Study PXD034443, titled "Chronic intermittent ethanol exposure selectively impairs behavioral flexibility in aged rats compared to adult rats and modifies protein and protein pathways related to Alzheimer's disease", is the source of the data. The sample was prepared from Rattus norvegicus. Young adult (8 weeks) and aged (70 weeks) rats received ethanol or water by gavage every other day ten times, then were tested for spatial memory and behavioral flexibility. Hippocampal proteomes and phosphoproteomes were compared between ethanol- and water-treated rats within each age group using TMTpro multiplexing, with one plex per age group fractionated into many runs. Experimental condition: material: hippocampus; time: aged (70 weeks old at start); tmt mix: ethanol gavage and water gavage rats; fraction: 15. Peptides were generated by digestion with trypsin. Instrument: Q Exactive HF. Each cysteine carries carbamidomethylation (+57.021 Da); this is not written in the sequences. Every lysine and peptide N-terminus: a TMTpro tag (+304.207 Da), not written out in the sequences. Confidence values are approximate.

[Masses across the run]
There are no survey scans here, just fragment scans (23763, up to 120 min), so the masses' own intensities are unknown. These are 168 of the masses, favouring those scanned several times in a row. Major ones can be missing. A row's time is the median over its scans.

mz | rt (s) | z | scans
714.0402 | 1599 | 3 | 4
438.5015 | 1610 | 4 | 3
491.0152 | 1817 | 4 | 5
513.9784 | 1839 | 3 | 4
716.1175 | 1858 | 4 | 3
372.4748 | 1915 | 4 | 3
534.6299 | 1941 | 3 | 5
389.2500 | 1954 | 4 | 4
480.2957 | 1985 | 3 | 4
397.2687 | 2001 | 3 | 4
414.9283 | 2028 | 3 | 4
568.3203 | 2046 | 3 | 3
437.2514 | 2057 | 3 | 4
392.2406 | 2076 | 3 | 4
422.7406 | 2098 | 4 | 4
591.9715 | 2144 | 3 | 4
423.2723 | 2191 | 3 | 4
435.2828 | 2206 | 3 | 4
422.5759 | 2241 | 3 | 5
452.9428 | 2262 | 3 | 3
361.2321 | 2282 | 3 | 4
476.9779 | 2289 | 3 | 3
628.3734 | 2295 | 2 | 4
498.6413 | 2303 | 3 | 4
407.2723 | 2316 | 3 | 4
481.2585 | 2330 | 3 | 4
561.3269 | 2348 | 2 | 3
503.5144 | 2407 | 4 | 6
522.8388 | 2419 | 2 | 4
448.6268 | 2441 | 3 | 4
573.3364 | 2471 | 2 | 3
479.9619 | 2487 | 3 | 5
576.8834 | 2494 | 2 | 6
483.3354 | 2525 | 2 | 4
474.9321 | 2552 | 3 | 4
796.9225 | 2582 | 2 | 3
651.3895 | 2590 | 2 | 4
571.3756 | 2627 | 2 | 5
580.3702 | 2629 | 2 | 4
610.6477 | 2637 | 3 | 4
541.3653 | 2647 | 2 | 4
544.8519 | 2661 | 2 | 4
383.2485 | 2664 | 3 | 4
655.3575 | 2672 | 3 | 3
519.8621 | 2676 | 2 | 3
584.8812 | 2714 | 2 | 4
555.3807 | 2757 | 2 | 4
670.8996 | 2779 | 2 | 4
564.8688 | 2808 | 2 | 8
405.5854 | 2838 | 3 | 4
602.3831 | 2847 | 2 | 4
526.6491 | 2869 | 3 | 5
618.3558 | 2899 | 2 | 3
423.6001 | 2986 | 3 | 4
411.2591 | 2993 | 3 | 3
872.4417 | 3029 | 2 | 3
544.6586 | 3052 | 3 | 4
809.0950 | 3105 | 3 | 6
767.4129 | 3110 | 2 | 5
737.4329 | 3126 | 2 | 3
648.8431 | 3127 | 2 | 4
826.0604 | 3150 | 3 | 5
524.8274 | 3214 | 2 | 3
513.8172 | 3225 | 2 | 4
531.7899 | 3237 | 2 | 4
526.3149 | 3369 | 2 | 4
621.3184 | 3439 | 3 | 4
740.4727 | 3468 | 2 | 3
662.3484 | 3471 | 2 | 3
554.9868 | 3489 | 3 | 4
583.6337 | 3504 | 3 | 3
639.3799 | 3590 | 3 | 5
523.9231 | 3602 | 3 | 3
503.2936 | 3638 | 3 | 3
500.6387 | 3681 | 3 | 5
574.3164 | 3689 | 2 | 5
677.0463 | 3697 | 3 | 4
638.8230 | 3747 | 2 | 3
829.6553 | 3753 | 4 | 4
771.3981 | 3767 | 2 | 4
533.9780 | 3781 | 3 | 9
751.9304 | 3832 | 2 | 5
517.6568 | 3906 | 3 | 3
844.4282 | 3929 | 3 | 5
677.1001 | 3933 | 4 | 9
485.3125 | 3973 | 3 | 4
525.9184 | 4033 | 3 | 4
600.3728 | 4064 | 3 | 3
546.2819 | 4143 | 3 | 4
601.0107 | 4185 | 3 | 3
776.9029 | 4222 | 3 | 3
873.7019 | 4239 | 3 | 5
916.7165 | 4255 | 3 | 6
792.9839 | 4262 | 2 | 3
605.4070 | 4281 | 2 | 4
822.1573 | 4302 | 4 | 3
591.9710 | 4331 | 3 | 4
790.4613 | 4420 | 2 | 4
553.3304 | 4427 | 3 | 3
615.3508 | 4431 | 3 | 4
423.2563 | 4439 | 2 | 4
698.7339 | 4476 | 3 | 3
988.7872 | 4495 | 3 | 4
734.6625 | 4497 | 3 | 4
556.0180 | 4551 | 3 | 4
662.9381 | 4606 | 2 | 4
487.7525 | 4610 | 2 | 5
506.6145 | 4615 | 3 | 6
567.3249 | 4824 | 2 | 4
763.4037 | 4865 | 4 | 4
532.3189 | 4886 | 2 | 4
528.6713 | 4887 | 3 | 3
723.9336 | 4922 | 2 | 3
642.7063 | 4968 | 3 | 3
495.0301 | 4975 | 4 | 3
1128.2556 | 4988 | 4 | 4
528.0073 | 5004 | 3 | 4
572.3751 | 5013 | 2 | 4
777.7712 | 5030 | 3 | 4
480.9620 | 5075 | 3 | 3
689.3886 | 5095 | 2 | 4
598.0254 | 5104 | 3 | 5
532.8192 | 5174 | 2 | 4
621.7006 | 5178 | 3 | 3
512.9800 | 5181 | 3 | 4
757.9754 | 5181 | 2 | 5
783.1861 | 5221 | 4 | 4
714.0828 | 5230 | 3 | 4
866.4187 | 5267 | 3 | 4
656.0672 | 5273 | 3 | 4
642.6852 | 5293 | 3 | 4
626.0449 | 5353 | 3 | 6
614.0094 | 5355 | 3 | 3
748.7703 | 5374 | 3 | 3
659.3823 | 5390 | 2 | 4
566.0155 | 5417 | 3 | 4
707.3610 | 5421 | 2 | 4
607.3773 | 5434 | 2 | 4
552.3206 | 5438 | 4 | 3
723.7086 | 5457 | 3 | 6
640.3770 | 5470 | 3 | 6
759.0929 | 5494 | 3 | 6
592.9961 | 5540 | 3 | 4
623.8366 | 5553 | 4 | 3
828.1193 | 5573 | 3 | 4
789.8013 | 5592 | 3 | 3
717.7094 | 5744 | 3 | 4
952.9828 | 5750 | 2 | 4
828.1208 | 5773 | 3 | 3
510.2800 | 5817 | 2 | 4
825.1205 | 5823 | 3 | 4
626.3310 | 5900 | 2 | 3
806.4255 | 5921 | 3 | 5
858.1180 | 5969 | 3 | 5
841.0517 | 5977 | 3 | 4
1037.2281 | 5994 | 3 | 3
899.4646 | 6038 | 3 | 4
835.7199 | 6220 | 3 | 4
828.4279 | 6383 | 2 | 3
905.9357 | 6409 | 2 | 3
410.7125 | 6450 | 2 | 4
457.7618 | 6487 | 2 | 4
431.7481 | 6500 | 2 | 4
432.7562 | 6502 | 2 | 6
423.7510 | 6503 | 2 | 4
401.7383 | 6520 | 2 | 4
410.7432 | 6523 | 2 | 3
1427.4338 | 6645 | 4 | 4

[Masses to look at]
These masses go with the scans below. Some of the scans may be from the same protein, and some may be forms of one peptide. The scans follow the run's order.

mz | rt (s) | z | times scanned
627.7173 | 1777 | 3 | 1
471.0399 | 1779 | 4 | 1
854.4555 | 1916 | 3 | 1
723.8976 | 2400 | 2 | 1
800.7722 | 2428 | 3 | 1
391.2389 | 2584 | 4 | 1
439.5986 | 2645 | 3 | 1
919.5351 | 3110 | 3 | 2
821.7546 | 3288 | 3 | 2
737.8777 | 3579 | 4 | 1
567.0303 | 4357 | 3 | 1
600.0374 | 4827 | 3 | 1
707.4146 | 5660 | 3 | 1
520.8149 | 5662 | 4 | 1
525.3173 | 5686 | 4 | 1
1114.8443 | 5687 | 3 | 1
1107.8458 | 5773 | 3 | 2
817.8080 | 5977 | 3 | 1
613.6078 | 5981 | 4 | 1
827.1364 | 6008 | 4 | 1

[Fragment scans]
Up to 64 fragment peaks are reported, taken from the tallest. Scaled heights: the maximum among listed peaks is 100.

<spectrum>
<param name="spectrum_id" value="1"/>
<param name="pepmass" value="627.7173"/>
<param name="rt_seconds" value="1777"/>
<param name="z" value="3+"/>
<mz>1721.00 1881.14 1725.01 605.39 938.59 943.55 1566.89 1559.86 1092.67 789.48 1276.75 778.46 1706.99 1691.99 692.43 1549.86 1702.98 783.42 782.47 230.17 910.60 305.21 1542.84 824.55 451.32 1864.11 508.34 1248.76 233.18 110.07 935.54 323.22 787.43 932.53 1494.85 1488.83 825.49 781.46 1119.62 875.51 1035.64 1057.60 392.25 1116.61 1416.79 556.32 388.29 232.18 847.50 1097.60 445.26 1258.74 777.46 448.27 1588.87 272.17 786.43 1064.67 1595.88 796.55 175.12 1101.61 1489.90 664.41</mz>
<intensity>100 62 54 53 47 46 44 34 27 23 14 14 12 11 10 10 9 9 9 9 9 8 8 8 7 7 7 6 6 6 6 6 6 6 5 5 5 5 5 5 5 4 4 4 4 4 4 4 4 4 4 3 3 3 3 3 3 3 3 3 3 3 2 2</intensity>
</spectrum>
Call: SKNPGPSPGK 99%
From: Transcriptional regulator ATRX (Atrx, A0A8I6GFB1)
Annotation: precursor+ (1881.14), y3+ (605.39), b3+ (938.59), y7+ (943.55), b5+ (1092.67), y5+ (789.48), b7+ (1276.75), y4+ (692.43), a3+ (910.60), whole tag (305.21), b2+ (824.55), y1+ (451.32), y2+ (508.34), a7+ (1248.76), b4+ (1035.64), y8+ (1057.60), b1+ (392.25), b7-H2O+ (1258.74), a5+ (1064.67), a2+ (796.55), y9+ (1489.90)

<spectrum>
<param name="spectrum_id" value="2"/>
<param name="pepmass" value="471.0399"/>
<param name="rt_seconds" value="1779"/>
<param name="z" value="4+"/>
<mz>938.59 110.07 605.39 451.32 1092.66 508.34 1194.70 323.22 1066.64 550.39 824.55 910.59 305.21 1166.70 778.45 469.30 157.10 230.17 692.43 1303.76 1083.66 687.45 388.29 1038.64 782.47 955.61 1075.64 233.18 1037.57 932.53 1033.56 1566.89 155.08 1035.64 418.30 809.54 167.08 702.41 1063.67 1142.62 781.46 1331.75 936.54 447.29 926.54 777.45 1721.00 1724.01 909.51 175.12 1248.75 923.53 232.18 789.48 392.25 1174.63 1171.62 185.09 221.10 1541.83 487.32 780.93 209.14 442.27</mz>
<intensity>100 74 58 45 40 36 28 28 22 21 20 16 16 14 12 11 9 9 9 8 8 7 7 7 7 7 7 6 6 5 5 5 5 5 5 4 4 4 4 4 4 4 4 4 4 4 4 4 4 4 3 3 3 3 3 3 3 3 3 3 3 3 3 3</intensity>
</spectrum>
The same neutral mass as scan 1, in a different charge state and at about the same time. Shared peaks include scan 1's b3+, b4+, b5+, y1+, y2+, y3+, y4+ and y5+.
Call: SKNPGPSPGK 99%
From: Transcriptional regulator ATRX (Atrx, A0A8I6GFB1)
Annotation: b3+ (938.59), y3+ (605.39), y1+ (451.32), b5+ (1092.66), y2+ (508.34), b2+ (824.55), a3+ (910.59), whole tag (305.21), int(PS-CO) (157.10), y4+ (692.43), b5-NH3+ (1075.64), int(PG) (155.08), b4+ (1035.64), int(PS-H2O) (167.08), y5+ (789.48), b1+ (392.25), int(PS) (185.09)

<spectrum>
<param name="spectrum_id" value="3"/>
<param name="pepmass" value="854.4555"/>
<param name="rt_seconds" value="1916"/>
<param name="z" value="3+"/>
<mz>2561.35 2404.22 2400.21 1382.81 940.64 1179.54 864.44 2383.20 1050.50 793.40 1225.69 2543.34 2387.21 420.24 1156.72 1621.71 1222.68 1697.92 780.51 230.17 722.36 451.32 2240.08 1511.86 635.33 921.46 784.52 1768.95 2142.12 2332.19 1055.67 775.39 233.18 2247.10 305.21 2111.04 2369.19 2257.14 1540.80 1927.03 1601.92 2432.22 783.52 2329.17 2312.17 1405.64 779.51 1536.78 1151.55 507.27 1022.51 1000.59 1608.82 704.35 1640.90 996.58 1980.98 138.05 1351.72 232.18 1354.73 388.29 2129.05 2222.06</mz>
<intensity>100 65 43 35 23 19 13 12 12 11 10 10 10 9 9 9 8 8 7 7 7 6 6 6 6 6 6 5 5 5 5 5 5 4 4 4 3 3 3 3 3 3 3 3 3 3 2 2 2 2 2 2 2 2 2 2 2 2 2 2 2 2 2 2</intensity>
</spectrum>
Call: DSQSAAGEEPETDGKK 99%
From: Protein PRRC2A (Prrc2a, Q6MG48)
Annotation: precursor+ (2561.35), y7+ (1382.81), y3+ (940.64), b9+ (1179.54), b6+ (864.44), b8+ (1050.50), b5+ (793.40), b1+ (420.24), y5+ (1156.72), b13+ (1621.71), y10+ (1697.92), b4+ (722.36), y1+ (451.32), y8+ (1511.86), b3+ (635.33), b7+ (921.46), y11+ (1768.95), y15+ (2142.12), y4+ (1055.67), b5-H2O+ (775.39), whole tag (305.21), b15+ (2111.04), y13+ (1927.03), b11+ (1405.64), a9+ (1151.55), b2+ (507.27), a8+ (1022.51), b4-H2O+ (704.35), y9+ (1640.90)

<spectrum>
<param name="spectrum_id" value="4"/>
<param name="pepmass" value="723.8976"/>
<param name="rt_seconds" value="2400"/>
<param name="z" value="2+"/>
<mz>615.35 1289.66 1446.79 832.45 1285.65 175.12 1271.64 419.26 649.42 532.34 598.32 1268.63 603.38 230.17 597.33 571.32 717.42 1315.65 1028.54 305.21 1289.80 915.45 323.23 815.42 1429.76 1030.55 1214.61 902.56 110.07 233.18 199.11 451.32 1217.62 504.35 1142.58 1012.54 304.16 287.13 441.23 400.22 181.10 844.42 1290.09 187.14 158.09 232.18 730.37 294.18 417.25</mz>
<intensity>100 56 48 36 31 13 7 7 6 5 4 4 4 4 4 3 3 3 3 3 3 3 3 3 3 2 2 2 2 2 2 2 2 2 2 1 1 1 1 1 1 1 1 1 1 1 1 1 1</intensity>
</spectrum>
Call: NLANDPTIER 99%
From: V-type proton ATPase subunit B, brain isoform (Atp6v1b2, P62815)
Annotation: y5+ (615.35), precursor+ (1446.79), b5+ (832.45), y1+ (175.12), b1+ (419.26), b2+ (532.34), y5-NH3+ (598.32), b3+ (603.38), y5-H2O+ (597.33), b4+ (717.42), y9+ (1028.54), whole tag (305.21), y8+ (915.45), b5-NH3+ (815.42), b7+ (1030.55), int(PT) (199.11), a2+ (504.35), b7-H2O+ (1012.54), y2+ (304.16), y2-NH3+ (287.13), int(PTIE) (441.23), y3-NH3+ (400.22), int(PT-H2O) (181.10), y7+ (844.42), y1-NH3+ (158.09), y6+ (730.37), y3+ (417.25)

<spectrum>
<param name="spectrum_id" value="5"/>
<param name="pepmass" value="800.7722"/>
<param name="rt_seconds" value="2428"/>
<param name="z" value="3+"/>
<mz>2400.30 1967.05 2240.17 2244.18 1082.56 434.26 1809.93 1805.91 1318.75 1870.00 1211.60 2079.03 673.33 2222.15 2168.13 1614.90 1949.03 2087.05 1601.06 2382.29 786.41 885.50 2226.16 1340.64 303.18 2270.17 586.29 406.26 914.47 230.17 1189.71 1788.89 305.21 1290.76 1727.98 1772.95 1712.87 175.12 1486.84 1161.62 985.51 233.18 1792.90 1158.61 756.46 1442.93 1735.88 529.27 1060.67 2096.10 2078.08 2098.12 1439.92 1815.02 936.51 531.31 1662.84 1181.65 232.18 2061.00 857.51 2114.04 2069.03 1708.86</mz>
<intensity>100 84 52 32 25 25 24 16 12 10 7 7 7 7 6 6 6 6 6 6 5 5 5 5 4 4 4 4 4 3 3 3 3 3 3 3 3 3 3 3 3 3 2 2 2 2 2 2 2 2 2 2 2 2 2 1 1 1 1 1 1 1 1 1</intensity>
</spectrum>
Call: EPPKEEPAQLSGPEAGR 99%
From: Protein PRRC2A (Prrc2a, Q6MG48)
Annotation: precursor+ (2400.30), y16+ (1967.05), y11+ (1082.56), b1+ (434.26), b6+ (1318.75), y15+ (1870.00), y12+ (1211.60), y7+ (673.33), b9+ (1614.90), y16-H2O+ (1949.03), y8+ (786.41), int(PPKEE) (885.50), y13+ (1340.64), y3+ (303.18), y6+ (586.29), a1+ (406.26), y9+ (914.47), b5+ (1189.71), whole tag (305.21), a6+ (1290.76), b10+ (1727.98), y14+ (1772.95), y1+ (175.12), b8+ (1486.84), y10+ (985.51), int(PPKE) (756.46), y5+ (529.27), b4+ (1060.67), b14+ (2098.12), b11+ (1815.02), b12++ (936.51), b2+ (531.31)

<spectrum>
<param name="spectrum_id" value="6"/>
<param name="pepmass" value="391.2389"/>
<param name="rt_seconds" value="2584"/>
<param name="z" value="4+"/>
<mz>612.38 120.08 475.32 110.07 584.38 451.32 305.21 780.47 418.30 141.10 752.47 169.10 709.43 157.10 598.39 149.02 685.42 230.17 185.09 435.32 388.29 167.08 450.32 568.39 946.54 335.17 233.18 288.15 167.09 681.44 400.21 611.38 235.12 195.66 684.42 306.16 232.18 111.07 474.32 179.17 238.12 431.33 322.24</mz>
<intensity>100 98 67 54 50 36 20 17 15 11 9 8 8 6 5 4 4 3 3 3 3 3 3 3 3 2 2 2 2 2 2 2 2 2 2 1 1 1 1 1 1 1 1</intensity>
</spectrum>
Call: IGHPAPSFK 99%
From: Peroxiredoxin-1 (Prdx1, Q63716)
Annotation: b3+ (612.38), immonium F (120.08), b2+ (475.32), immonium H (110.07), a3+ (584.38), y1+ (451.32), whole tag (305.21), b5+ (780.47), b1+ (418.30), int(PA-CO) (141.10), a5+ (752.47), int(PA) (169.10), b4+ (709.43), int(PS-CO) (157.10), y2+ (598.39), y3+ (685.42), int(PS) (185.09), int(PS-H2O) (167.08), b7-H2O+ (946.54), a4+ (681.44), int(HP) (235.12), int(HPA) (306.16)

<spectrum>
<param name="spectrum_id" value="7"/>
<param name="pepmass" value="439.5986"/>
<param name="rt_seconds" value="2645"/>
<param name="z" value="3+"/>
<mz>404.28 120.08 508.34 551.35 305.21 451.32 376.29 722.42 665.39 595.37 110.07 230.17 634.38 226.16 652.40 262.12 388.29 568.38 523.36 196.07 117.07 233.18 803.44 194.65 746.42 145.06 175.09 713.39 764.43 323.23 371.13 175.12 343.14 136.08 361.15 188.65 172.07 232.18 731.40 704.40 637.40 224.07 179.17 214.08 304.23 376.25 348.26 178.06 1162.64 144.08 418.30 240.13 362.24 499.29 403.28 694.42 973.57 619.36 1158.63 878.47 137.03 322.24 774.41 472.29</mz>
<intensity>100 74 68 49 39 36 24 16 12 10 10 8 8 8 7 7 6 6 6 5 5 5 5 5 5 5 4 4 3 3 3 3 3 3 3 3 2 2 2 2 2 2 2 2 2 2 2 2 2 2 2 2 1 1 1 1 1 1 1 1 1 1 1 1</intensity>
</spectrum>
Call: VFNGSGK 99%
From: V-type proton ATPase subunit B, brain isoform (Atp6v1b2, P62815)
Annotation: b1+ (404.28), immonium F (120.08), y2+ (508.34), b2+ (551.35), whole tag (305.21), y1+ (451.32), a1+ (376.29), b4+ (722.42), b3+ (665.39), y3+ (595.37), y4-H2O+ (634.38), y1++ (226.16), y4+ (652.40), int(FN) (262.12), a2+ (523.36), int(GS-CO) (117.07), int(GS) (145.06), int(NG) (172.07), b4-H2O+ (704.40), a3+ (637.40), int(NG-CO) (144.08), a4+ (694.42)

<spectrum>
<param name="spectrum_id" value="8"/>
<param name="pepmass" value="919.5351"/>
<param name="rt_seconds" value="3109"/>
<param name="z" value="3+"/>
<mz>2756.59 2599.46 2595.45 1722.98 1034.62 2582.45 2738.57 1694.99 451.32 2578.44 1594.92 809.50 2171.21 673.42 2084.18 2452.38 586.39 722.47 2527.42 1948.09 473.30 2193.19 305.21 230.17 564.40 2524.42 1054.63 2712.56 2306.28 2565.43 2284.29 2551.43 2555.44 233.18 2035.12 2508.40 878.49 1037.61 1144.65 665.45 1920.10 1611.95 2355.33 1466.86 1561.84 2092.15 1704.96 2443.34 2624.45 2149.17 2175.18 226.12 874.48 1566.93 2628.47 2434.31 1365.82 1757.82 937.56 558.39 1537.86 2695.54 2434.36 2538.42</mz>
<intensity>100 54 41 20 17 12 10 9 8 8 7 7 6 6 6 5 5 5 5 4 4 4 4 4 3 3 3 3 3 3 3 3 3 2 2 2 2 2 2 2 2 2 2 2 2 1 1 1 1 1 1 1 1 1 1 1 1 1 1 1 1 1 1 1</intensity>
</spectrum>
Call: PALSPQRPLTTQQPQSGTLK 99%
From: Synapsin-2 (Syn2, Q63537)
Annotation: precursor+ (2756.59), b13+ (1722.98), y7+ (1034.62), a13+ (1694.99), y1+ (451.32), b12+ (1594.92), y5+ (809.50), y17+ (2171.21), b4+ (673.42), y16+ (2084.18), b3+ (586.39), y4+ (722.47), b15+ (1948.09), b2+ (473.30), b18+ (2193.19), whole tag (305.21), y2+ (564.40), b7+ (1054.63), b19+ (2306.28), y18+ (2284.29), b16+ (2035.12), b7-NH3+ (1037.61), y3+ (665.45), a15+ (1920.10), y19+ (2355.33), b11+ (1466.86), b17+ (2092.15), b13-H2O+ (1704.96), b18-H2O+ (2175.18), a12+ (1566.93), b10+ (1365.82), y6+ (937.56), a3+ (558.39)

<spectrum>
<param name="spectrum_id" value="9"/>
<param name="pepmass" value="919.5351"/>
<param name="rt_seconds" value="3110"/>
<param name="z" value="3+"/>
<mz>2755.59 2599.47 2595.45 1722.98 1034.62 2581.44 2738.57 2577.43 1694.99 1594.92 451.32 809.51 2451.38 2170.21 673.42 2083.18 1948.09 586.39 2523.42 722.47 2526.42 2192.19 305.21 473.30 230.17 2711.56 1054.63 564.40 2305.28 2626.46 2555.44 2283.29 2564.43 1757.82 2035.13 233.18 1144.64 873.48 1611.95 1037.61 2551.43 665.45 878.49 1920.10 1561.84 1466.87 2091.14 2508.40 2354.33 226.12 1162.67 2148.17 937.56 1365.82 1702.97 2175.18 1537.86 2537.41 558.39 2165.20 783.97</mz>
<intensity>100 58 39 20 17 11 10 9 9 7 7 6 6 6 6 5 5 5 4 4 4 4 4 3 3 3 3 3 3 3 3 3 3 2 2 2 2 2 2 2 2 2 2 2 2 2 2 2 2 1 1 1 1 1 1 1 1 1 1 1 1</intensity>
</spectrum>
The same precursor as scan 8 and at about the same time. The peaks in common include scan 8's b16+, y1+, y2+, y3+, y4+, y5+, y6+ and y7+.
Call: PALSPQRPLTTQQPQSGTLK 99%
From: Synapsin-2 (Syn2, Q63537)
Annotation: b13+ (1722.98), y7+ (1034.62), a13+ (1694.99), b12+ (1594.92), y1+ (451.32), y5+ (809.51), b4+ (673.42), b15+ (1948.09), b3+ (586.39), y4+ (722.47), whole tag (305.21), b2+ (473.30), b7+ (1054.63), y2+ (564.40), b16+ (2035.13), b7-NH3+ (1037.61), y3+ (665.45), a15+ (1920.10), b11+ (1466.87), y8+ (1162.67), y6+ (937.56), b10+ (1365.82), y13+ (1702.97), b18-H2O+ (2175.18), a3+ (558.39)

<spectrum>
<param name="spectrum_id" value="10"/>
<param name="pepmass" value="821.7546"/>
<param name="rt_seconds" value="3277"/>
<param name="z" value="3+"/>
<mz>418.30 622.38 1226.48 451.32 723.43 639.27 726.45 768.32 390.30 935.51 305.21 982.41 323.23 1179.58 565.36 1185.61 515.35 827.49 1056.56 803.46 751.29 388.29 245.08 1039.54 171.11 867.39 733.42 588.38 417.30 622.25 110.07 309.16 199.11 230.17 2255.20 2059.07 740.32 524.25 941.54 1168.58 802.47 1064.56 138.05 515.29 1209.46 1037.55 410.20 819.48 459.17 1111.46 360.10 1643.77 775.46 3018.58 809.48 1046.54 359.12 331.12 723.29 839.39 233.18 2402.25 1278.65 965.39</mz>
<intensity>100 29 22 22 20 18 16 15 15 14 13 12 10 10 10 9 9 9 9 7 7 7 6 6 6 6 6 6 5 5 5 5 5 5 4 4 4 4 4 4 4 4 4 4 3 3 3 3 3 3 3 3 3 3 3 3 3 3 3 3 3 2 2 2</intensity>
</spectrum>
Call: LPPNTNDEVDEDPTGNK 99%
From: Splicing factor 3B subunit 3 (Sf3b3, E9PT66)
Annotation: b1+ (418.30), y3+ (622.38), y1+ (451.32), y4+ (723.43), int(PPNTND) (639.27), b4+ (726.45), a1+ (390.30), y6+ (935.51), whole tag (305.21), y8+ (1179.58), y2+ (565.36), b8+ (1185.61), b2+ (515.35), b5+ (827.49), b7+ (1056.56), y5-NH3+ (803.46), int(DE) (245.08), b7-NH3+ (1039.54), int(PT-CO) (171.11), int(PPN) (309.16), int(PT) (199.11), int(PPNTN) (524.25), b6+ (941.54), b8-NH3+ (1168.58), y5-H2O+ (802.47), y7+ (1064.56), int(PPNT) (410.20), int(DEVD) (459.17), int(DED) (360.10), b12+ (1643.77), b5-H2O+ (809.48), y7-H2O+ (1046.54), int(NDE) (359.12), int(TND) (331.12), y9+ (1278.65)

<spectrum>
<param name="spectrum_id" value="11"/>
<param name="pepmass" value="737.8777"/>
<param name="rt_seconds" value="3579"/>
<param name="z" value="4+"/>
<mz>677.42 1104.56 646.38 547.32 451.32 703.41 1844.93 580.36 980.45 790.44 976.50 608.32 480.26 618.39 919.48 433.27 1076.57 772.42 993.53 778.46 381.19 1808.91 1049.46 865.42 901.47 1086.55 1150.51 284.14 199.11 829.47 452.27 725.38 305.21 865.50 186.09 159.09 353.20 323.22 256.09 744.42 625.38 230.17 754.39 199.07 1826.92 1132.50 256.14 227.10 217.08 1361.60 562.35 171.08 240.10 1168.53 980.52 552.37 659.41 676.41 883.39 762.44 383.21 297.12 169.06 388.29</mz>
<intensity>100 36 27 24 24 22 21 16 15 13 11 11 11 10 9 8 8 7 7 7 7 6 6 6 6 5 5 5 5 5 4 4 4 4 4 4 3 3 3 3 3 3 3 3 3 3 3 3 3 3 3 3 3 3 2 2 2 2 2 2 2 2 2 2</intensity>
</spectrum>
Call: QNVGSEGQPPWVQEQDSTPEK 99%
From: Fractalkine (Cx3cl1, O55145)
Annotation: y3+ (677.42), b8+ (1104.56), b3+ (646.38), b2+ (547.32), y1+ (451.32), b4+ (703.41), y13+ (1844.93), y2+ (580.36), b5+ (790.44), b7+ (976.50), int(PPWVQ) (608.32), int(PPWV) (480.26), a3+ (618.39), b6+ (919.48), b1+ (433.27), a8+ (1076.57), b5-H2O+ (772.42), y4+ (778.46), int(PPW) (381.19), b6-H2O+ (901.47), b8-H2O+ (1086.55), int(PW) (284.14), int(TP) (199.11), whole tag (305.21), y5+ (865.50), int(GQ) (186.09), immonium W (159.09), int(SE-H2O) (199.07), y13-H2O+ (1826.92), int(PW-CO) (256.14), int(PE) (227.10), int(SE) (217.08), y2-H2O+ (562.35), y6+ (980.52), y3-H2O+ (659.41), a5+ (762.44), int(PWV) (383.21)

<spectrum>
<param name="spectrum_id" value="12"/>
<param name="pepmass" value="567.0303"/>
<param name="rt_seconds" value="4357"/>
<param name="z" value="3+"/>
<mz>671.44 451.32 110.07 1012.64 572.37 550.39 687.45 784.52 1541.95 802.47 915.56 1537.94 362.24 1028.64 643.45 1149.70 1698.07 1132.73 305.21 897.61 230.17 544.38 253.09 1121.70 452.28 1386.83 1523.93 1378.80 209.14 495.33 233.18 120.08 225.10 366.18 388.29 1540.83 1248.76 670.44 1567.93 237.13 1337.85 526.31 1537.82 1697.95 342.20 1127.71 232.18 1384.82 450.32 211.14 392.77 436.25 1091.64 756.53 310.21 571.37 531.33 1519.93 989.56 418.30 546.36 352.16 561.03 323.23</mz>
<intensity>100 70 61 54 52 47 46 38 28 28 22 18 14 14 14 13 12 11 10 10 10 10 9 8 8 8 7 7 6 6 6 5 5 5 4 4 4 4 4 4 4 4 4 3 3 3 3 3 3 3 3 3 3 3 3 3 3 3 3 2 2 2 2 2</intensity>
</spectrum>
Call: GPLVILDHVK 99%
From: V-type proton ATPase subunit B, brain isoform (Atp6v1b2, P62815)
Annotation: b4+ (671.44), y1+ (451.32), immonium H (110.07), b7+ (1012.64), b3+ (572.37), y2+ (550.39), y3+ (687.45), b5+ (784.52), y4+ (802.47), y5+ (915.56), b1+ (362.24), y6+ (1028.64), a4+ (643.45), b8+ (1149.70), whole tag (305.21), b6+ (897.61), a3+ (544.38), int(DH) (253.09), a8+ (1121.70), int(HV-CO) (209.14), int(DH-CO) (225.10), int(LDH) (366.18), b9+ (1248.76), int(HV) (237.13), y9+ (1337.85), int(ILD) (342.20), y7+ (1127.71), int(PL) (211.14), a5+ (756.53), int(PLV) (310.21), int(DHV) (352.16), precursor-H2O+++ (561.03)

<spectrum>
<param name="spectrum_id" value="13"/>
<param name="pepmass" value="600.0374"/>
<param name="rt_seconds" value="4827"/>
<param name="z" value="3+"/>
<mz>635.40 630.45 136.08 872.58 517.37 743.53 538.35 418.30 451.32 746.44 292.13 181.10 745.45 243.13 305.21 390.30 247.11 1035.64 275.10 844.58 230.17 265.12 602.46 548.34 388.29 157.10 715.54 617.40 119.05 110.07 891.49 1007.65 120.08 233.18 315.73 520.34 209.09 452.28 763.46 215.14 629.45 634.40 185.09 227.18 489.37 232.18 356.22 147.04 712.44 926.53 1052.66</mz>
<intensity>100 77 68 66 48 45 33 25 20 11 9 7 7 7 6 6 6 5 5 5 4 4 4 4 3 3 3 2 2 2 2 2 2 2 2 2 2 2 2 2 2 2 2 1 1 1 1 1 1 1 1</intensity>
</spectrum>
Call: IVILEYQPSK 99%
From: Splicing factor 3B subunit 3 (Sf3b3, E9PT66)
Annotation: y3+ (635.40), b3+ (630.45), immonium Y (136.08), b5+ (872.58), b2+ (517.37), b4+ (743.53), y2+ (538.35), b1+ (418.30), y1+ (451.32), y4-NH3+ (746.44), int(YQ) (292.13), y4-H2O+ (745.45), int(LE) (243.13), whole tag (305.21), a1+ (390.30), b6+ (1035.64), a5+ (844.58), a3+ (602.46), int(PS-CO) (157.10), a4+ (715.54), y3-H2O+ (617.40), a6+ (1007.65), y2-H2O+ (520.34), y4+ (763.46), int(LE-CO) (215.14), int(PS) (185.09), int(IL) (227.18), a2+ (489.37), int(ILE) (356.22), y5+ (926.53)

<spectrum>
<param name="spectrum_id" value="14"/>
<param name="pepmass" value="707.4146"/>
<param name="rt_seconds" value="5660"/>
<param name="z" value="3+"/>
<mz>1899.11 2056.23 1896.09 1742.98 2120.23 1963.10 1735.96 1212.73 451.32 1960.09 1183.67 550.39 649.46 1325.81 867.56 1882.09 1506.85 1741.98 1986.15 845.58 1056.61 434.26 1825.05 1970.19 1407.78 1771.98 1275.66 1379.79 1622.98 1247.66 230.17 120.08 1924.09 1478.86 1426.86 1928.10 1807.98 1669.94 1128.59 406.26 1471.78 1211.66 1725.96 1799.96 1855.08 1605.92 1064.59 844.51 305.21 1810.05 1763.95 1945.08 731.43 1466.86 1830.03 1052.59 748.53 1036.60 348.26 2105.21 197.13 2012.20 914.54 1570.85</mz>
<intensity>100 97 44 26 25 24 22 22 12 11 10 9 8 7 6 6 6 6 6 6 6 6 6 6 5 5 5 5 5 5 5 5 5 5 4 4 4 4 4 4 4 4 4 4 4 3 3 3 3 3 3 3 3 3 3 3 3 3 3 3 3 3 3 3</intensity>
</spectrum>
Call: none found

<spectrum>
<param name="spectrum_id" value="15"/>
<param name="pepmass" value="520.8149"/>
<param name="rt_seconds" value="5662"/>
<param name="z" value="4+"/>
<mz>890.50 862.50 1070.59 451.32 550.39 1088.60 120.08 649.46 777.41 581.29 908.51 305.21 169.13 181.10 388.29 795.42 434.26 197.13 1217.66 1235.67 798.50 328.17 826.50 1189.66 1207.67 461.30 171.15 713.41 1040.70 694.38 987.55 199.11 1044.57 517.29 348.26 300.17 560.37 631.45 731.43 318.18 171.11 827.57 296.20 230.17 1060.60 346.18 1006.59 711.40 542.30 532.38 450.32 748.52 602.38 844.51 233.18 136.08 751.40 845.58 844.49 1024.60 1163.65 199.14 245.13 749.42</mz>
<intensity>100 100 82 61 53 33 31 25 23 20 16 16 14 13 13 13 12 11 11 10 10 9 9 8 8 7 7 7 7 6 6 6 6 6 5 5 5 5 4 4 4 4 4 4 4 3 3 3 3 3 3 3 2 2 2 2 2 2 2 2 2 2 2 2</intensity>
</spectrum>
Call: unassigned

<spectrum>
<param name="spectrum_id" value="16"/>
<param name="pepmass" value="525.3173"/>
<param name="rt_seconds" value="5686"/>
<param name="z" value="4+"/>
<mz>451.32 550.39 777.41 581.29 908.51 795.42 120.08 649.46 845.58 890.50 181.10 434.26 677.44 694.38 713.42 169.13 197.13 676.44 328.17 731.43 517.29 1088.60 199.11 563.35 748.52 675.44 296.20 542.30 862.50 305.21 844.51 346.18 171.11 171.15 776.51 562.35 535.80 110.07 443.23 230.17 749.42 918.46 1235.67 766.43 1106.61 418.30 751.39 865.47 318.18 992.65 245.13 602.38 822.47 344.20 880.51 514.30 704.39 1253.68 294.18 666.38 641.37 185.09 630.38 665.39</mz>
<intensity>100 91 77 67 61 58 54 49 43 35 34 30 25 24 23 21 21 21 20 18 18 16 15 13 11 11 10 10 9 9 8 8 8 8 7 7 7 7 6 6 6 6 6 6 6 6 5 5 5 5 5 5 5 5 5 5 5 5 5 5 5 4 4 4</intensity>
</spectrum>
Call: EM[Oxidation]LTLPTFPVVVK 99%
From: Synapsin-2 (Syn2, Q63537)
Annotation: y1+ (451.32), y2+ (550.39), b4-H2O+ (777.41), b2+ (581.29), b5+ (908.51), b4+ (795.42), immonium F (120.08), y3+ (649.46), y5+ (845.58), b5-H2O+ (890.50), int(PT-H2O) (181.10), b1+ (434.26), b3+ (694.38), int(PV-CO) (169.13), int(PV) (197.13), int(PTF-H2O) (328.17), b4-CH4SO+ (731.43), b2-CH4SO+ (517.29), b7-H2O+ (1088.60), int(PT) (199.11), y4+ (748.52), int(PVV) (296.20), int(PTFPV) (542.30), whole tag (305.21), b5-CH4SO+ (844.51), int(PTF) (346.18), int(PT-CO) (171.11), int(PTFP) (443.23), b8-H2O+ (1235.67), b7+ (1106.61), y6+ (992.65), int(FP) (245.13), int(FPV) (344.20), a5+ (880.51), b8+ (1253.68), a3+ (666.38), int(PTFPVV) (641.37), b3-CH4SO+ (630.38)

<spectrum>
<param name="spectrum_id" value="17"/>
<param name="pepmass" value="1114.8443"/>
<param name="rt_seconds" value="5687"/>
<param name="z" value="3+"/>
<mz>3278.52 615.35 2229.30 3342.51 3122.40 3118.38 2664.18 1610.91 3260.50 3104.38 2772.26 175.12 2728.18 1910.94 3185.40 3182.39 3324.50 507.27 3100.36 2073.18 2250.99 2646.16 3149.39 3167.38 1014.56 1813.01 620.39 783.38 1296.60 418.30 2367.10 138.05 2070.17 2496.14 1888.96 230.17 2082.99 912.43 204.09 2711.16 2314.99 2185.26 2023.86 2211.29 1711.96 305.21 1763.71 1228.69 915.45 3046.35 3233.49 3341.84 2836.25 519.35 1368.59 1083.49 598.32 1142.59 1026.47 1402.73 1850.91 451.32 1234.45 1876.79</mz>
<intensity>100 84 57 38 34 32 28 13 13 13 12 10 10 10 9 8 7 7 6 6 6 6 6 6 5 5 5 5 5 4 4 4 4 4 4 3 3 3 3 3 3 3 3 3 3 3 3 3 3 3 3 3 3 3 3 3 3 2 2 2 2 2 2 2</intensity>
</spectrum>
Call: SDFEENGSM[Oxidation]DNVCLFLNLANDPTIER plus a sodium ion in place of a proton (+21.982 Da), site not determined 40%
From: V-type proton ATPase subunit B, brain isoform (Atp6v1b2, P62815), if the peptide is right
Annotation: y5+ (615.35), precursor+ (3342.51), b21-CH4SO+ (2664.18), y24-CH4SO+ (2772.26), y1+ (175.12), b21+ (2728.18), b2+ (507.27), b17-CH4SO+ (2250.99), b4+ (783.38), y21-CH4SO+ (2367.10), y22-CH4SO+ (2496.14), y16+ (1888.96), b5+ (912.43), b21-NH3+ (2711.16), b17+ (2314.99), b15-CH4SO+ (2023.86), whole tag (305.21), b13-CH4SO+ (1763.71), y8+ (915.45), y24+ (2836.25), b7+ (1083.49), y5-NH3+ (598.32), y10+ (1142.59), b6+ (1026.47), y12+ (1402.73), b14-CH4SO+ (1876.79)

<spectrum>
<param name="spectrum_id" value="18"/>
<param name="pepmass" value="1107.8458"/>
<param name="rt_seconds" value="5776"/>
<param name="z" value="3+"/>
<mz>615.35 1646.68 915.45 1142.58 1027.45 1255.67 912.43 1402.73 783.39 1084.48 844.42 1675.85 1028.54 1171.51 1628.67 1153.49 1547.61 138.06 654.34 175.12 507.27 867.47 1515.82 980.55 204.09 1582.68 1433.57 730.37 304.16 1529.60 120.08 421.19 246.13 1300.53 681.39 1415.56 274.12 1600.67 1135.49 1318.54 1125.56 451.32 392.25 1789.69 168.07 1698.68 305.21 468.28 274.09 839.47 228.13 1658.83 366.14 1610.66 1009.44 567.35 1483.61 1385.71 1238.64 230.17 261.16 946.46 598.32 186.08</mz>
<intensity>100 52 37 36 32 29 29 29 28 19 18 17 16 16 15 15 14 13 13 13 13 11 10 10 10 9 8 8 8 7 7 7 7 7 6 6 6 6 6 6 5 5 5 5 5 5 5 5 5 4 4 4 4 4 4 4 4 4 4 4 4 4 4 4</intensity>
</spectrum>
Compared with scan 4, this peptide measures about 1874.73 Da heavier. Recurring here: scan 4's y1+, y2+, y5+, y6+, y7+, y8+ and y9+.
Call: SDFEEN[Deamidated]GSM[Oxidation]DNVCLFLNLANDPTIER 99%
From: V-type proton ATPase subunit B, brain isoform (Atp6v1b2, P62815)
Annotation: y5+ (615.35), b12+ (1646.68), y8+ (915.45), y10+ (1142.58), b6+ (1027.45), y11+ (1255.67), b5+ (912.43), y12+ (1402.73), b4+ (783.39), b7+ (1084.48), y7+ (844.42), y14+ (1675.85), y9+ (1028.54), b8+ (1171.51), b12-H2O+ (1628.67), b8-H2O+ (1153.49), b11+ (1547.61), b3+ (654.34), y1+ (175.12), b2+ (507.27), y13+ (1515.82), b12-CH4SO+ (1582.68), b10+ (1433.57), y6+ (730.37), y2+ (304.16), b11-H2O+ (1529.60), immonium F (120.08), int(CLF) (421.19), int(CL-CO) (246.13), b9-H2O+ (1300.53), b10-H2O+ (1415.56), int(CL) (274.12), b9+ (1318.54), y10-NH3+ (1125.56), b1+ (392.25), b13-NH3+ (1789.69), whole tag (305.21), int(LN) (228.13), y14-NH3+ (1658.83), b6-H2O+ (1009.44), b11-CH4SO+ (1483.61), y12-NH3+ (1385.71), y11-NH3+ (1238.64), int(LF) (261.16), y5-NH3+ (598.32)

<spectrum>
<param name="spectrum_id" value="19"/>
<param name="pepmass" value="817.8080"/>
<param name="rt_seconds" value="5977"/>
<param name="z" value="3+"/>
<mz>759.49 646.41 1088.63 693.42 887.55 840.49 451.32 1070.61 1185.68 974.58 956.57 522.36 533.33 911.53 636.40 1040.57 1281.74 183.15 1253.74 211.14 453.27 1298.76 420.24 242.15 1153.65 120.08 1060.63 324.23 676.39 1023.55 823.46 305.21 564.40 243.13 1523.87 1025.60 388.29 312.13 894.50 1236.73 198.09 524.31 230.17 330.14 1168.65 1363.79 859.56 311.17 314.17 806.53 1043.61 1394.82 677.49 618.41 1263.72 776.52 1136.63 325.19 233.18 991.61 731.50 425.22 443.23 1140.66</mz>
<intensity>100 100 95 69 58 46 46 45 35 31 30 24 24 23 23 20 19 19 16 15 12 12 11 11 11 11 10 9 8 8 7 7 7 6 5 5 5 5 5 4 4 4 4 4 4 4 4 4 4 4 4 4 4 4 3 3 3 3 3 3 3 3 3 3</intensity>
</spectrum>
Call: DIILQSNPLLEAFGNAK 99%
From: Unconventional myosin-Ie (Myo1e, Q63356)
Annotation: b4+ (759.49), b3+ (646.41), b7+ (1088.63), y4+ (693.42), b5+ (887.55), y5+ (840.49), y1+ (451.32), b7-H2O+ (1070.61), b8+ (1185.68), b6+ (974.58), b6-H2O+ (956.57), y2+ (522.36), b2+ (533.33), y6+ (911.53), y3+ (636.40), y7+ (1040.57), b9-NH3+ (1281.74), int(PL-CO) (183.15), int(PL) (211.14), int(PLLE) (453.27), b9+ (1298.76), b1+ (420.24), int(LQ) (242.15), y8+ (1153.65), immonium F (120.08), a7+ (1060.63), int(PLL) (324.23), y4-NH3+ (676.39), y7-NH3+ (1023.55), y5-NH3+ (823.46), whole tag (305.21), int(LE) (243.13), b11-NH3+ (1523.87), int(QSN-H2O) (312.13), y6-NH3+ (894.50), int(PLLEA) (524.31), int(QSN) (330.14), b8-NH3+ (1168.65), y10+ (1363.79), a5+ (859.56), int(LEA) (314.17), b10-NH3+ (1394.82), a3+ (618.41), y8-NH3+ (1136.63), int(NPL) (325.19), a4+ (731.50), int(LQSN) (443.23)

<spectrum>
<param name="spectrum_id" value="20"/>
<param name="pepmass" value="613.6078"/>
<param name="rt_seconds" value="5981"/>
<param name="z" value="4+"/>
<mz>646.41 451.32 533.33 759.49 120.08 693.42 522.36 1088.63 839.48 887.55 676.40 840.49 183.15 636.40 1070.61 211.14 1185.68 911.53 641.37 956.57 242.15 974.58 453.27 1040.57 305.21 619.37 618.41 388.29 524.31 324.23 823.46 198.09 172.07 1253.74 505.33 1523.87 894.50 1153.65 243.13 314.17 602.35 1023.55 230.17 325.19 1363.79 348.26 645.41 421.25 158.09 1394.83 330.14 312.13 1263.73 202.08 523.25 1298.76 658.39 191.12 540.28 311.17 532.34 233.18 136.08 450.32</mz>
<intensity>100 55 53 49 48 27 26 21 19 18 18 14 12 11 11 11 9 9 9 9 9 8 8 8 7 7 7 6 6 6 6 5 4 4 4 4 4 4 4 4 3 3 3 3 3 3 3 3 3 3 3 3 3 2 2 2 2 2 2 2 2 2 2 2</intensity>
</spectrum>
The same neutral mass as scan 19, at another charge and at about the same time. The peaks in common include scan 19's y2+, y3+, y4+, y5+, y6+, y7+, y8+ and y10+.
Call: DIILQSNPLLEAFGNAK 99%
From: Unconventional myosin-Ie (Myo1e, Q63356)
Annotation: b3+ (646.41), y1+ (451.32), b2+ (533.33), b4+ (759.49), immonium F (120.08), y4+ (693.42), y2+ (522.36), b7+ (1088.63), b5+ (887.55), y4-NH3+ (676.40), y5+ (840.49), int(PL-CO) (183.15), y3+ (636.40), b7-H2O+ (1070.61), int(PL) (211.14), b8+ (1185.68), y6+ (911.53), b6-H2O+ (956.57), int(LQ) (242.15), b6+ (974.58), int(PLLE) (453.27), y7+ (1040.57), whole tag (305.21), y3-NH3+ (619.37), a3+ (618.41), int(PLLEA) (524.31), int(PLL) (324.23), y5-NH3+ (823.46), int(GN) (172.07), a2+ (505.33), b11-NH3+ (1523.87), y6-NH3+ (894.50), y8+ (1153.65), int(LE) (243.13), int(LEA) (314.17), y7-NH3+ (1023.55), int(NPL) (325.19), y10+ (1363.79), b10-NH3+ (1394.83), int(QSN) (330.14), int(QSN-H2O) (312.13), int(SN) (202.08), b9+ (1298.76)

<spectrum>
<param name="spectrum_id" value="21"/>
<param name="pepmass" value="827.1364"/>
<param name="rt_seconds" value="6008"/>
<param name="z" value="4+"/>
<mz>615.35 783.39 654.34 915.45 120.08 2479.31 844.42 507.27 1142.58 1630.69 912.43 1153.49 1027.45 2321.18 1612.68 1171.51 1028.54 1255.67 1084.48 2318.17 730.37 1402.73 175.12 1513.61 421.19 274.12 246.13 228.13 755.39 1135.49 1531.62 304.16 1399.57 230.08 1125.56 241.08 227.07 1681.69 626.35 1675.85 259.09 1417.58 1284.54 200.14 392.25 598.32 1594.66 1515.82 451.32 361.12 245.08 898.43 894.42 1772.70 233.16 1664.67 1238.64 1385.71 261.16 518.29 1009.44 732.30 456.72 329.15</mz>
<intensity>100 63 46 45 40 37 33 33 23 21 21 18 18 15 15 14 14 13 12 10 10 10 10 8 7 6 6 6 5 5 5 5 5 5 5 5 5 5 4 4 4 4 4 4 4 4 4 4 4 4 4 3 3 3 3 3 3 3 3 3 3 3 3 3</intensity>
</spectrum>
Compared with scan 18, this peptide measures about 16.00 Da lighter. Recurring here: scan 18's y7+, y8+, y9+, y10+, y11+, y12+, y13+ and y14+. Shifted by that mass: that scan's b10+ to 1417.58, b11+ to 1531.62, b12+ to 1630.69.
Call: SDFEEN[Deamidated]GSMDNVCLFLNLANDPTIER 99%
From: V-type proton ATPase subunit B, brain isoform (Atp6v1b2, P62815)
Annotation: y5+ (615.35), b4+ (783.39), b3+ (654.34), y8+ (915.45), immonium F (120.08), y7+ (844.42), b2+ (507.27), y10+ (1142.58), b12+ (1630.69), b5+ (912.43), b8-H2O+ (1153.49), b6+ (1027.45), b12-H2O+ (1612.68), b8+ (1171.51), y9+ (1028.54), y11+ (1255.67), b7+ (1084.48), y6+ (730.37), y12+ (1402.73), y1+ (175.12), b11-H2O+ (1513.61), int(CLF) (421.19), int(CL) (274.12), int(CL-CO) (246.13), int(LN) (228.13), a4+ (755.39), b11+ (1531.62), y2+ (304.16), b10-H2O+ (1399.57), int(DN) (230.08), y10-NH3+ (1125.56), int(EN[Deamidated]-H2O) (227.07), a3+ (626.35), y14+ (1675.85), b10+ (1417.58), b9-H2O+ (1284.54), int(LN-CO) (200.14), b1+ (392.25), y5-NH3+ (598.32), y13+ (1515.82), int(MDN) (361.12), int(EN[Deamidated]) (245.08), y8-NH3+ (898.43), b5-H2O+ (894.42), b13-H2O+ (1772.70), int(LF-CO) (233.16), y11-NH3+ (1238.64), y12-NH3+ (1385.71), int(LF) (261.16), y4+ (518.29), b6-H2O+ (1009.44), int(DNV) (329.15)

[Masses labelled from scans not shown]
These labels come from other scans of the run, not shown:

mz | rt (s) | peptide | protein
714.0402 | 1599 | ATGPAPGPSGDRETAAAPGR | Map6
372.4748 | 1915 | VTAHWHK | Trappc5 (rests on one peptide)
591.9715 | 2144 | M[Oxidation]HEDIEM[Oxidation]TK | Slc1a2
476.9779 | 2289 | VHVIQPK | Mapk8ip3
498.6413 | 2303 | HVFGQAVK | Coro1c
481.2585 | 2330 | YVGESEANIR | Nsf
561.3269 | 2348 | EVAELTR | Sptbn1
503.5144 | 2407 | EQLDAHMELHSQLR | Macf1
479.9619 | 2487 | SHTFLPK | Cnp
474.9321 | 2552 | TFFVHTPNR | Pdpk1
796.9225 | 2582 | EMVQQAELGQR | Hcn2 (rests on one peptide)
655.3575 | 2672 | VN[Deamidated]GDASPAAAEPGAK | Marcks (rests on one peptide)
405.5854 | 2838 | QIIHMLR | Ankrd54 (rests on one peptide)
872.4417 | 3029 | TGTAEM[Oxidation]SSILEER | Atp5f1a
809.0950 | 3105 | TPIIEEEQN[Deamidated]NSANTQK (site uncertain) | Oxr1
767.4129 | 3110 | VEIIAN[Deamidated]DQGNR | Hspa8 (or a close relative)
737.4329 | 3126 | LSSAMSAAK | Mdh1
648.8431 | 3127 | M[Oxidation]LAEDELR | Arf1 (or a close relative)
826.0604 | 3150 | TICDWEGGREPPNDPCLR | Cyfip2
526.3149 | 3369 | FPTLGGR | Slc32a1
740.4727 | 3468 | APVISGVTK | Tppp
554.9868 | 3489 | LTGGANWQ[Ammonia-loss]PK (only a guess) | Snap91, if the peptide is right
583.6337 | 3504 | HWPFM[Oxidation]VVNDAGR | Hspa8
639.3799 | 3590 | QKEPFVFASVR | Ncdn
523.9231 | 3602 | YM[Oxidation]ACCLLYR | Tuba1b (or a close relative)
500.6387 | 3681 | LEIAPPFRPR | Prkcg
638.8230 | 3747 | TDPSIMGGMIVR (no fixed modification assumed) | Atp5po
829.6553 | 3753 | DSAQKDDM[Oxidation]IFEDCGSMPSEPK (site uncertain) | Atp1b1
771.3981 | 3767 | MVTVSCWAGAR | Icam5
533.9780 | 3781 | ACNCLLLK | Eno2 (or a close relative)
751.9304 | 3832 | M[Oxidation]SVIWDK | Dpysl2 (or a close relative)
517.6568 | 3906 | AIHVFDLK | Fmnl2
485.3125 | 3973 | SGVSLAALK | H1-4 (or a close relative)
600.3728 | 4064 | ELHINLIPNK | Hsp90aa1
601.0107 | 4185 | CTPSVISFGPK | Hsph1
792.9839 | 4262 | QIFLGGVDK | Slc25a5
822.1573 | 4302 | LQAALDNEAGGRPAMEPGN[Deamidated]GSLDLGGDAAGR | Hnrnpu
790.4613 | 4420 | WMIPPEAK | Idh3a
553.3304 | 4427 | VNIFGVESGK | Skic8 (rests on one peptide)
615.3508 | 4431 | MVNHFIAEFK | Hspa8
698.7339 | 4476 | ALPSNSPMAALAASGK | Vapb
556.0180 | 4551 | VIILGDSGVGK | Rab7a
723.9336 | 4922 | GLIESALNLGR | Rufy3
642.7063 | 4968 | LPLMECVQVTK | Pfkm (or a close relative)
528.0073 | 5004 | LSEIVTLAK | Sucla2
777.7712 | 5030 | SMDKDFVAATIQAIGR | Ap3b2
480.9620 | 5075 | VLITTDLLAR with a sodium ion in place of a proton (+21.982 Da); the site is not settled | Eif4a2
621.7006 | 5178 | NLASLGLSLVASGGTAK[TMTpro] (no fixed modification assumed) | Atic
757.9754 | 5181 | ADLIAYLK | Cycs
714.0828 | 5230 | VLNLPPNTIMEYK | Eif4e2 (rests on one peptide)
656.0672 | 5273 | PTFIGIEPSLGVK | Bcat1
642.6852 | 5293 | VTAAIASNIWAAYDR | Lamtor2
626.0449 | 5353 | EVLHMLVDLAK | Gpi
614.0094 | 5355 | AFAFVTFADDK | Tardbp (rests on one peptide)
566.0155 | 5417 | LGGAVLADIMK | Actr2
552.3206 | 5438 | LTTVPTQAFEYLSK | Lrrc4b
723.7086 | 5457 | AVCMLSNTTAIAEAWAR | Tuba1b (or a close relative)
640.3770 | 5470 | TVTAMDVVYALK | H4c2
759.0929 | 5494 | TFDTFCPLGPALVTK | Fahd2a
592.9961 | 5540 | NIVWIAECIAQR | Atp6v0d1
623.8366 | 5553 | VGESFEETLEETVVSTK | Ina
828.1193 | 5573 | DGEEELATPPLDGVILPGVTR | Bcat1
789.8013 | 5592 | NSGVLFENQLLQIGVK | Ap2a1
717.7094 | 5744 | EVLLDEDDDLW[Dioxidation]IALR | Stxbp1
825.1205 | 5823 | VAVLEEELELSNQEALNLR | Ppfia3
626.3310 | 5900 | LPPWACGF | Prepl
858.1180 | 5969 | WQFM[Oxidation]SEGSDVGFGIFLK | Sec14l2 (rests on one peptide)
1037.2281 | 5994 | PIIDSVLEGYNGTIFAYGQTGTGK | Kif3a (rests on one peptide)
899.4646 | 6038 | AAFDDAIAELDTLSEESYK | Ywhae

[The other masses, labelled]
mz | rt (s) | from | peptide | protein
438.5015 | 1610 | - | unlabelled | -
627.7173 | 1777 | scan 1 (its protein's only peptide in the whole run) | SKNPGPSPGK | Atrx (rests on one peptide)
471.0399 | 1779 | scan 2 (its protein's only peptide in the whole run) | SKNPGPSPGK | Atrx (rests on one peptide)
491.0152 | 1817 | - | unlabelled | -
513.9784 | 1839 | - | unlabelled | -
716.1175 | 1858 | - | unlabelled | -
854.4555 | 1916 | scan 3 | DSQSAAGEEPETDGKK | Prrc2a
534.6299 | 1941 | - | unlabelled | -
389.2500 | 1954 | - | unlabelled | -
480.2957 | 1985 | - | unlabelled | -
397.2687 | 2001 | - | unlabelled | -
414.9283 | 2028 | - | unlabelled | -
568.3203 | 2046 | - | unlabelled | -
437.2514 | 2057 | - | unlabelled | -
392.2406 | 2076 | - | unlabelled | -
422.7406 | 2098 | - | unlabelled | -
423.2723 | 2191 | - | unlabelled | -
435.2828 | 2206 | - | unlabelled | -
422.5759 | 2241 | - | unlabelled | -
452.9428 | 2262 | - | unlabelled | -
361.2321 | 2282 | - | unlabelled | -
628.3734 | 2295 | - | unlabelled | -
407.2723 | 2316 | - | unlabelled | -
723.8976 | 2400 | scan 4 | NLANDPTIER | Atp6v1b2
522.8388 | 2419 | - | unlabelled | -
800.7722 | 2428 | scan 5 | EPPKEEPAQLSGPEAGR | Prrc2a
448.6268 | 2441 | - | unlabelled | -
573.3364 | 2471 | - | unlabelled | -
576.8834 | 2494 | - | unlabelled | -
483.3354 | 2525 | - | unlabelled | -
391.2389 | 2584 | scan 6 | IGHPAPSFK | Prdx1
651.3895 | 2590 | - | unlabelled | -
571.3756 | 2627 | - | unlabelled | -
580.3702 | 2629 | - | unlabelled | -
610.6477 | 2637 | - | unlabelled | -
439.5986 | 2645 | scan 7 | VFNGSGK | Atp6v1b2
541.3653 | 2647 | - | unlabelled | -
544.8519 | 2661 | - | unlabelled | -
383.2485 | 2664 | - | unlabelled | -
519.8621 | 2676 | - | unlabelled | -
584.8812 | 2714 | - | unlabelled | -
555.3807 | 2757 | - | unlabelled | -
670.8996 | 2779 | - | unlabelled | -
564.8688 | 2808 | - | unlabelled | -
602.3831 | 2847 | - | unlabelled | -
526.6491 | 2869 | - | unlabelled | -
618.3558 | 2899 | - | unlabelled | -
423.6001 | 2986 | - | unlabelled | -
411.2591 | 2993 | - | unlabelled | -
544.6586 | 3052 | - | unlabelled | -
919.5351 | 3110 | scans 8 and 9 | PALSPQRPLTTQQPQSGTLK | Syn2
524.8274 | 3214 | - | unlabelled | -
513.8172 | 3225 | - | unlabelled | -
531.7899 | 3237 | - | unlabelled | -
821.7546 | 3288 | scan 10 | LPPNTNDEVDEDPTGNK | Sf3b3
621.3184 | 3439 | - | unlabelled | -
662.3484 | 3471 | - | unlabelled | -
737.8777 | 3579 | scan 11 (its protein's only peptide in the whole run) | QNVGSEGQPPWVQEQDSTPEK | Cx3cl1 (rests on one peptide)
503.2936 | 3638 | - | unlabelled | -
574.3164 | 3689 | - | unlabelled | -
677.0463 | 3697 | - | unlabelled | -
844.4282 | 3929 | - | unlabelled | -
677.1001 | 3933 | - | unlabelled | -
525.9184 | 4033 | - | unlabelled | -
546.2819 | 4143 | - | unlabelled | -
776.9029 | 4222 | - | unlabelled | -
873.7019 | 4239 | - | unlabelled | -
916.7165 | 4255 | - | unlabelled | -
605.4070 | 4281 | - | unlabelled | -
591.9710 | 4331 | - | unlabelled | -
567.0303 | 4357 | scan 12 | GPLVILDHVK | Atp6v1b2
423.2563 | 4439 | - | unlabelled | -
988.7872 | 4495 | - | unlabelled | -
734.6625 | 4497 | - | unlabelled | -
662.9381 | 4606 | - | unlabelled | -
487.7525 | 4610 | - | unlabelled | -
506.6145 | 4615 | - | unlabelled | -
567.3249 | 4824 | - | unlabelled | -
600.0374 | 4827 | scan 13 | IVILEYQPSK | Sf3b3
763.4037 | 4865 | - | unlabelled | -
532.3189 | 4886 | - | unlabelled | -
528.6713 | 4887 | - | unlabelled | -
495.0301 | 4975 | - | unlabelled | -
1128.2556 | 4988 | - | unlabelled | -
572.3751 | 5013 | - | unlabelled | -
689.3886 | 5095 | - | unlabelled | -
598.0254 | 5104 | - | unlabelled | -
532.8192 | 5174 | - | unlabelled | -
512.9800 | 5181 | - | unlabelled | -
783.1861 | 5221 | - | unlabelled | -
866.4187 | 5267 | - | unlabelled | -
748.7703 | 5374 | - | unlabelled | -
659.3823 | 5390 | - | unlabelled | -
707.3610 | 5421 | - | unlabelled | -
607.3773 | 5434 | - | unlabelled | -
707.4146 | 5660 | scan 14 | unlabelled | -
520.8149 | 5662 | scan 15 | unlabelled | -
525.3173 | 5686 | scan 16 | EM[Oxidation]LTLPTFPVVVK | Syn2
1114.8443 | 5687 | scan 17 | SDFEENGSM[Oxidation]DNVCLFLNLANDPTIER with a sodium ion in place of a proton (+21.982 Da); the site is not settled (only a guess) | Atp6v1b2, if the peptide is right
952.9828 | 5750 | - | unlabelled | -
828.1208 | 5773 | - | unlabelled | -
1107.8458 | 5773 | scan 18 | SDFEEN[Deamidated]GSM[Oxidation]DNVCLFLNLANDPTIER | Atp6v1b2
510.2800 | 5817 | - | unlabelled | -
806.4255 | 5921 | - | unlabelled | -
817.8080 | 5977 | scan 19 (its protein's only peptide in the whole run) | DIILQSNPLLEAFGNAK | Myo1e (rests on one peptide)
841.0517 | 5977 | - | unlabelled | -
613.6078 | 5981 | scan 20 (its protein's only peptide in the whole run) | DIILQSNPLLEAFGNAK | Myo1e (rests on one peptide)
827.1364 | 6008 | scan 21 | SDFEEN[Deamidated]GSMDNVCLFLNLANDPTIER | Atp6v1b2
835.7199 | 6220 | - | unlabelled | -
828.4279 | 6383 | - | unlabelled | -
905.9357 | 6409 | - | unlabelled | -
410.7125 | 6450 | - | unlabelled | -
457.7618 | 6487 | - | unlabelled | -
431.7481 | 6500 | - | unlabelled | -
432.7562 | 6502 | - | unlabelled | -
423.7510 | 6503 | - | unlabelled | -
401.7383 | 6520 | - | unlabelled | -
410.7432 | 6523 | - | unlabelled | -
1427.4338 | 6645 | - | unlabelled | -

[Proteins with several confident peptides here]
- Scans 3 and 5: 2 peptides of Protein PRRC2A (Prrc2a, Q6MG48). These scans cover residues 360-375 and 888-904 of its 2161 residues.
- Scans 4, 7, 12, 18 and 21: 4 peptides of V-type proton ATPase subunit B, brain isoform (Atp6v1b2, P62815). These scans cover residues 55-64, 131-137 and 246-271 of its 511 residues. Scan 17 may belong here too.
- Scans 8, 9 and 16: 2 peptides of Synapsin-2 (Syn2, Q63537). These scans cover residues 258-270 and 423-442 of its 586 residues.
- Scans 10 and 13: 2 peptides of Splicing factor 3B subunit 3 (Sf3b3, E9PT66). These scans cover residues 87-96 and 1058-1074 of its 1217 residues.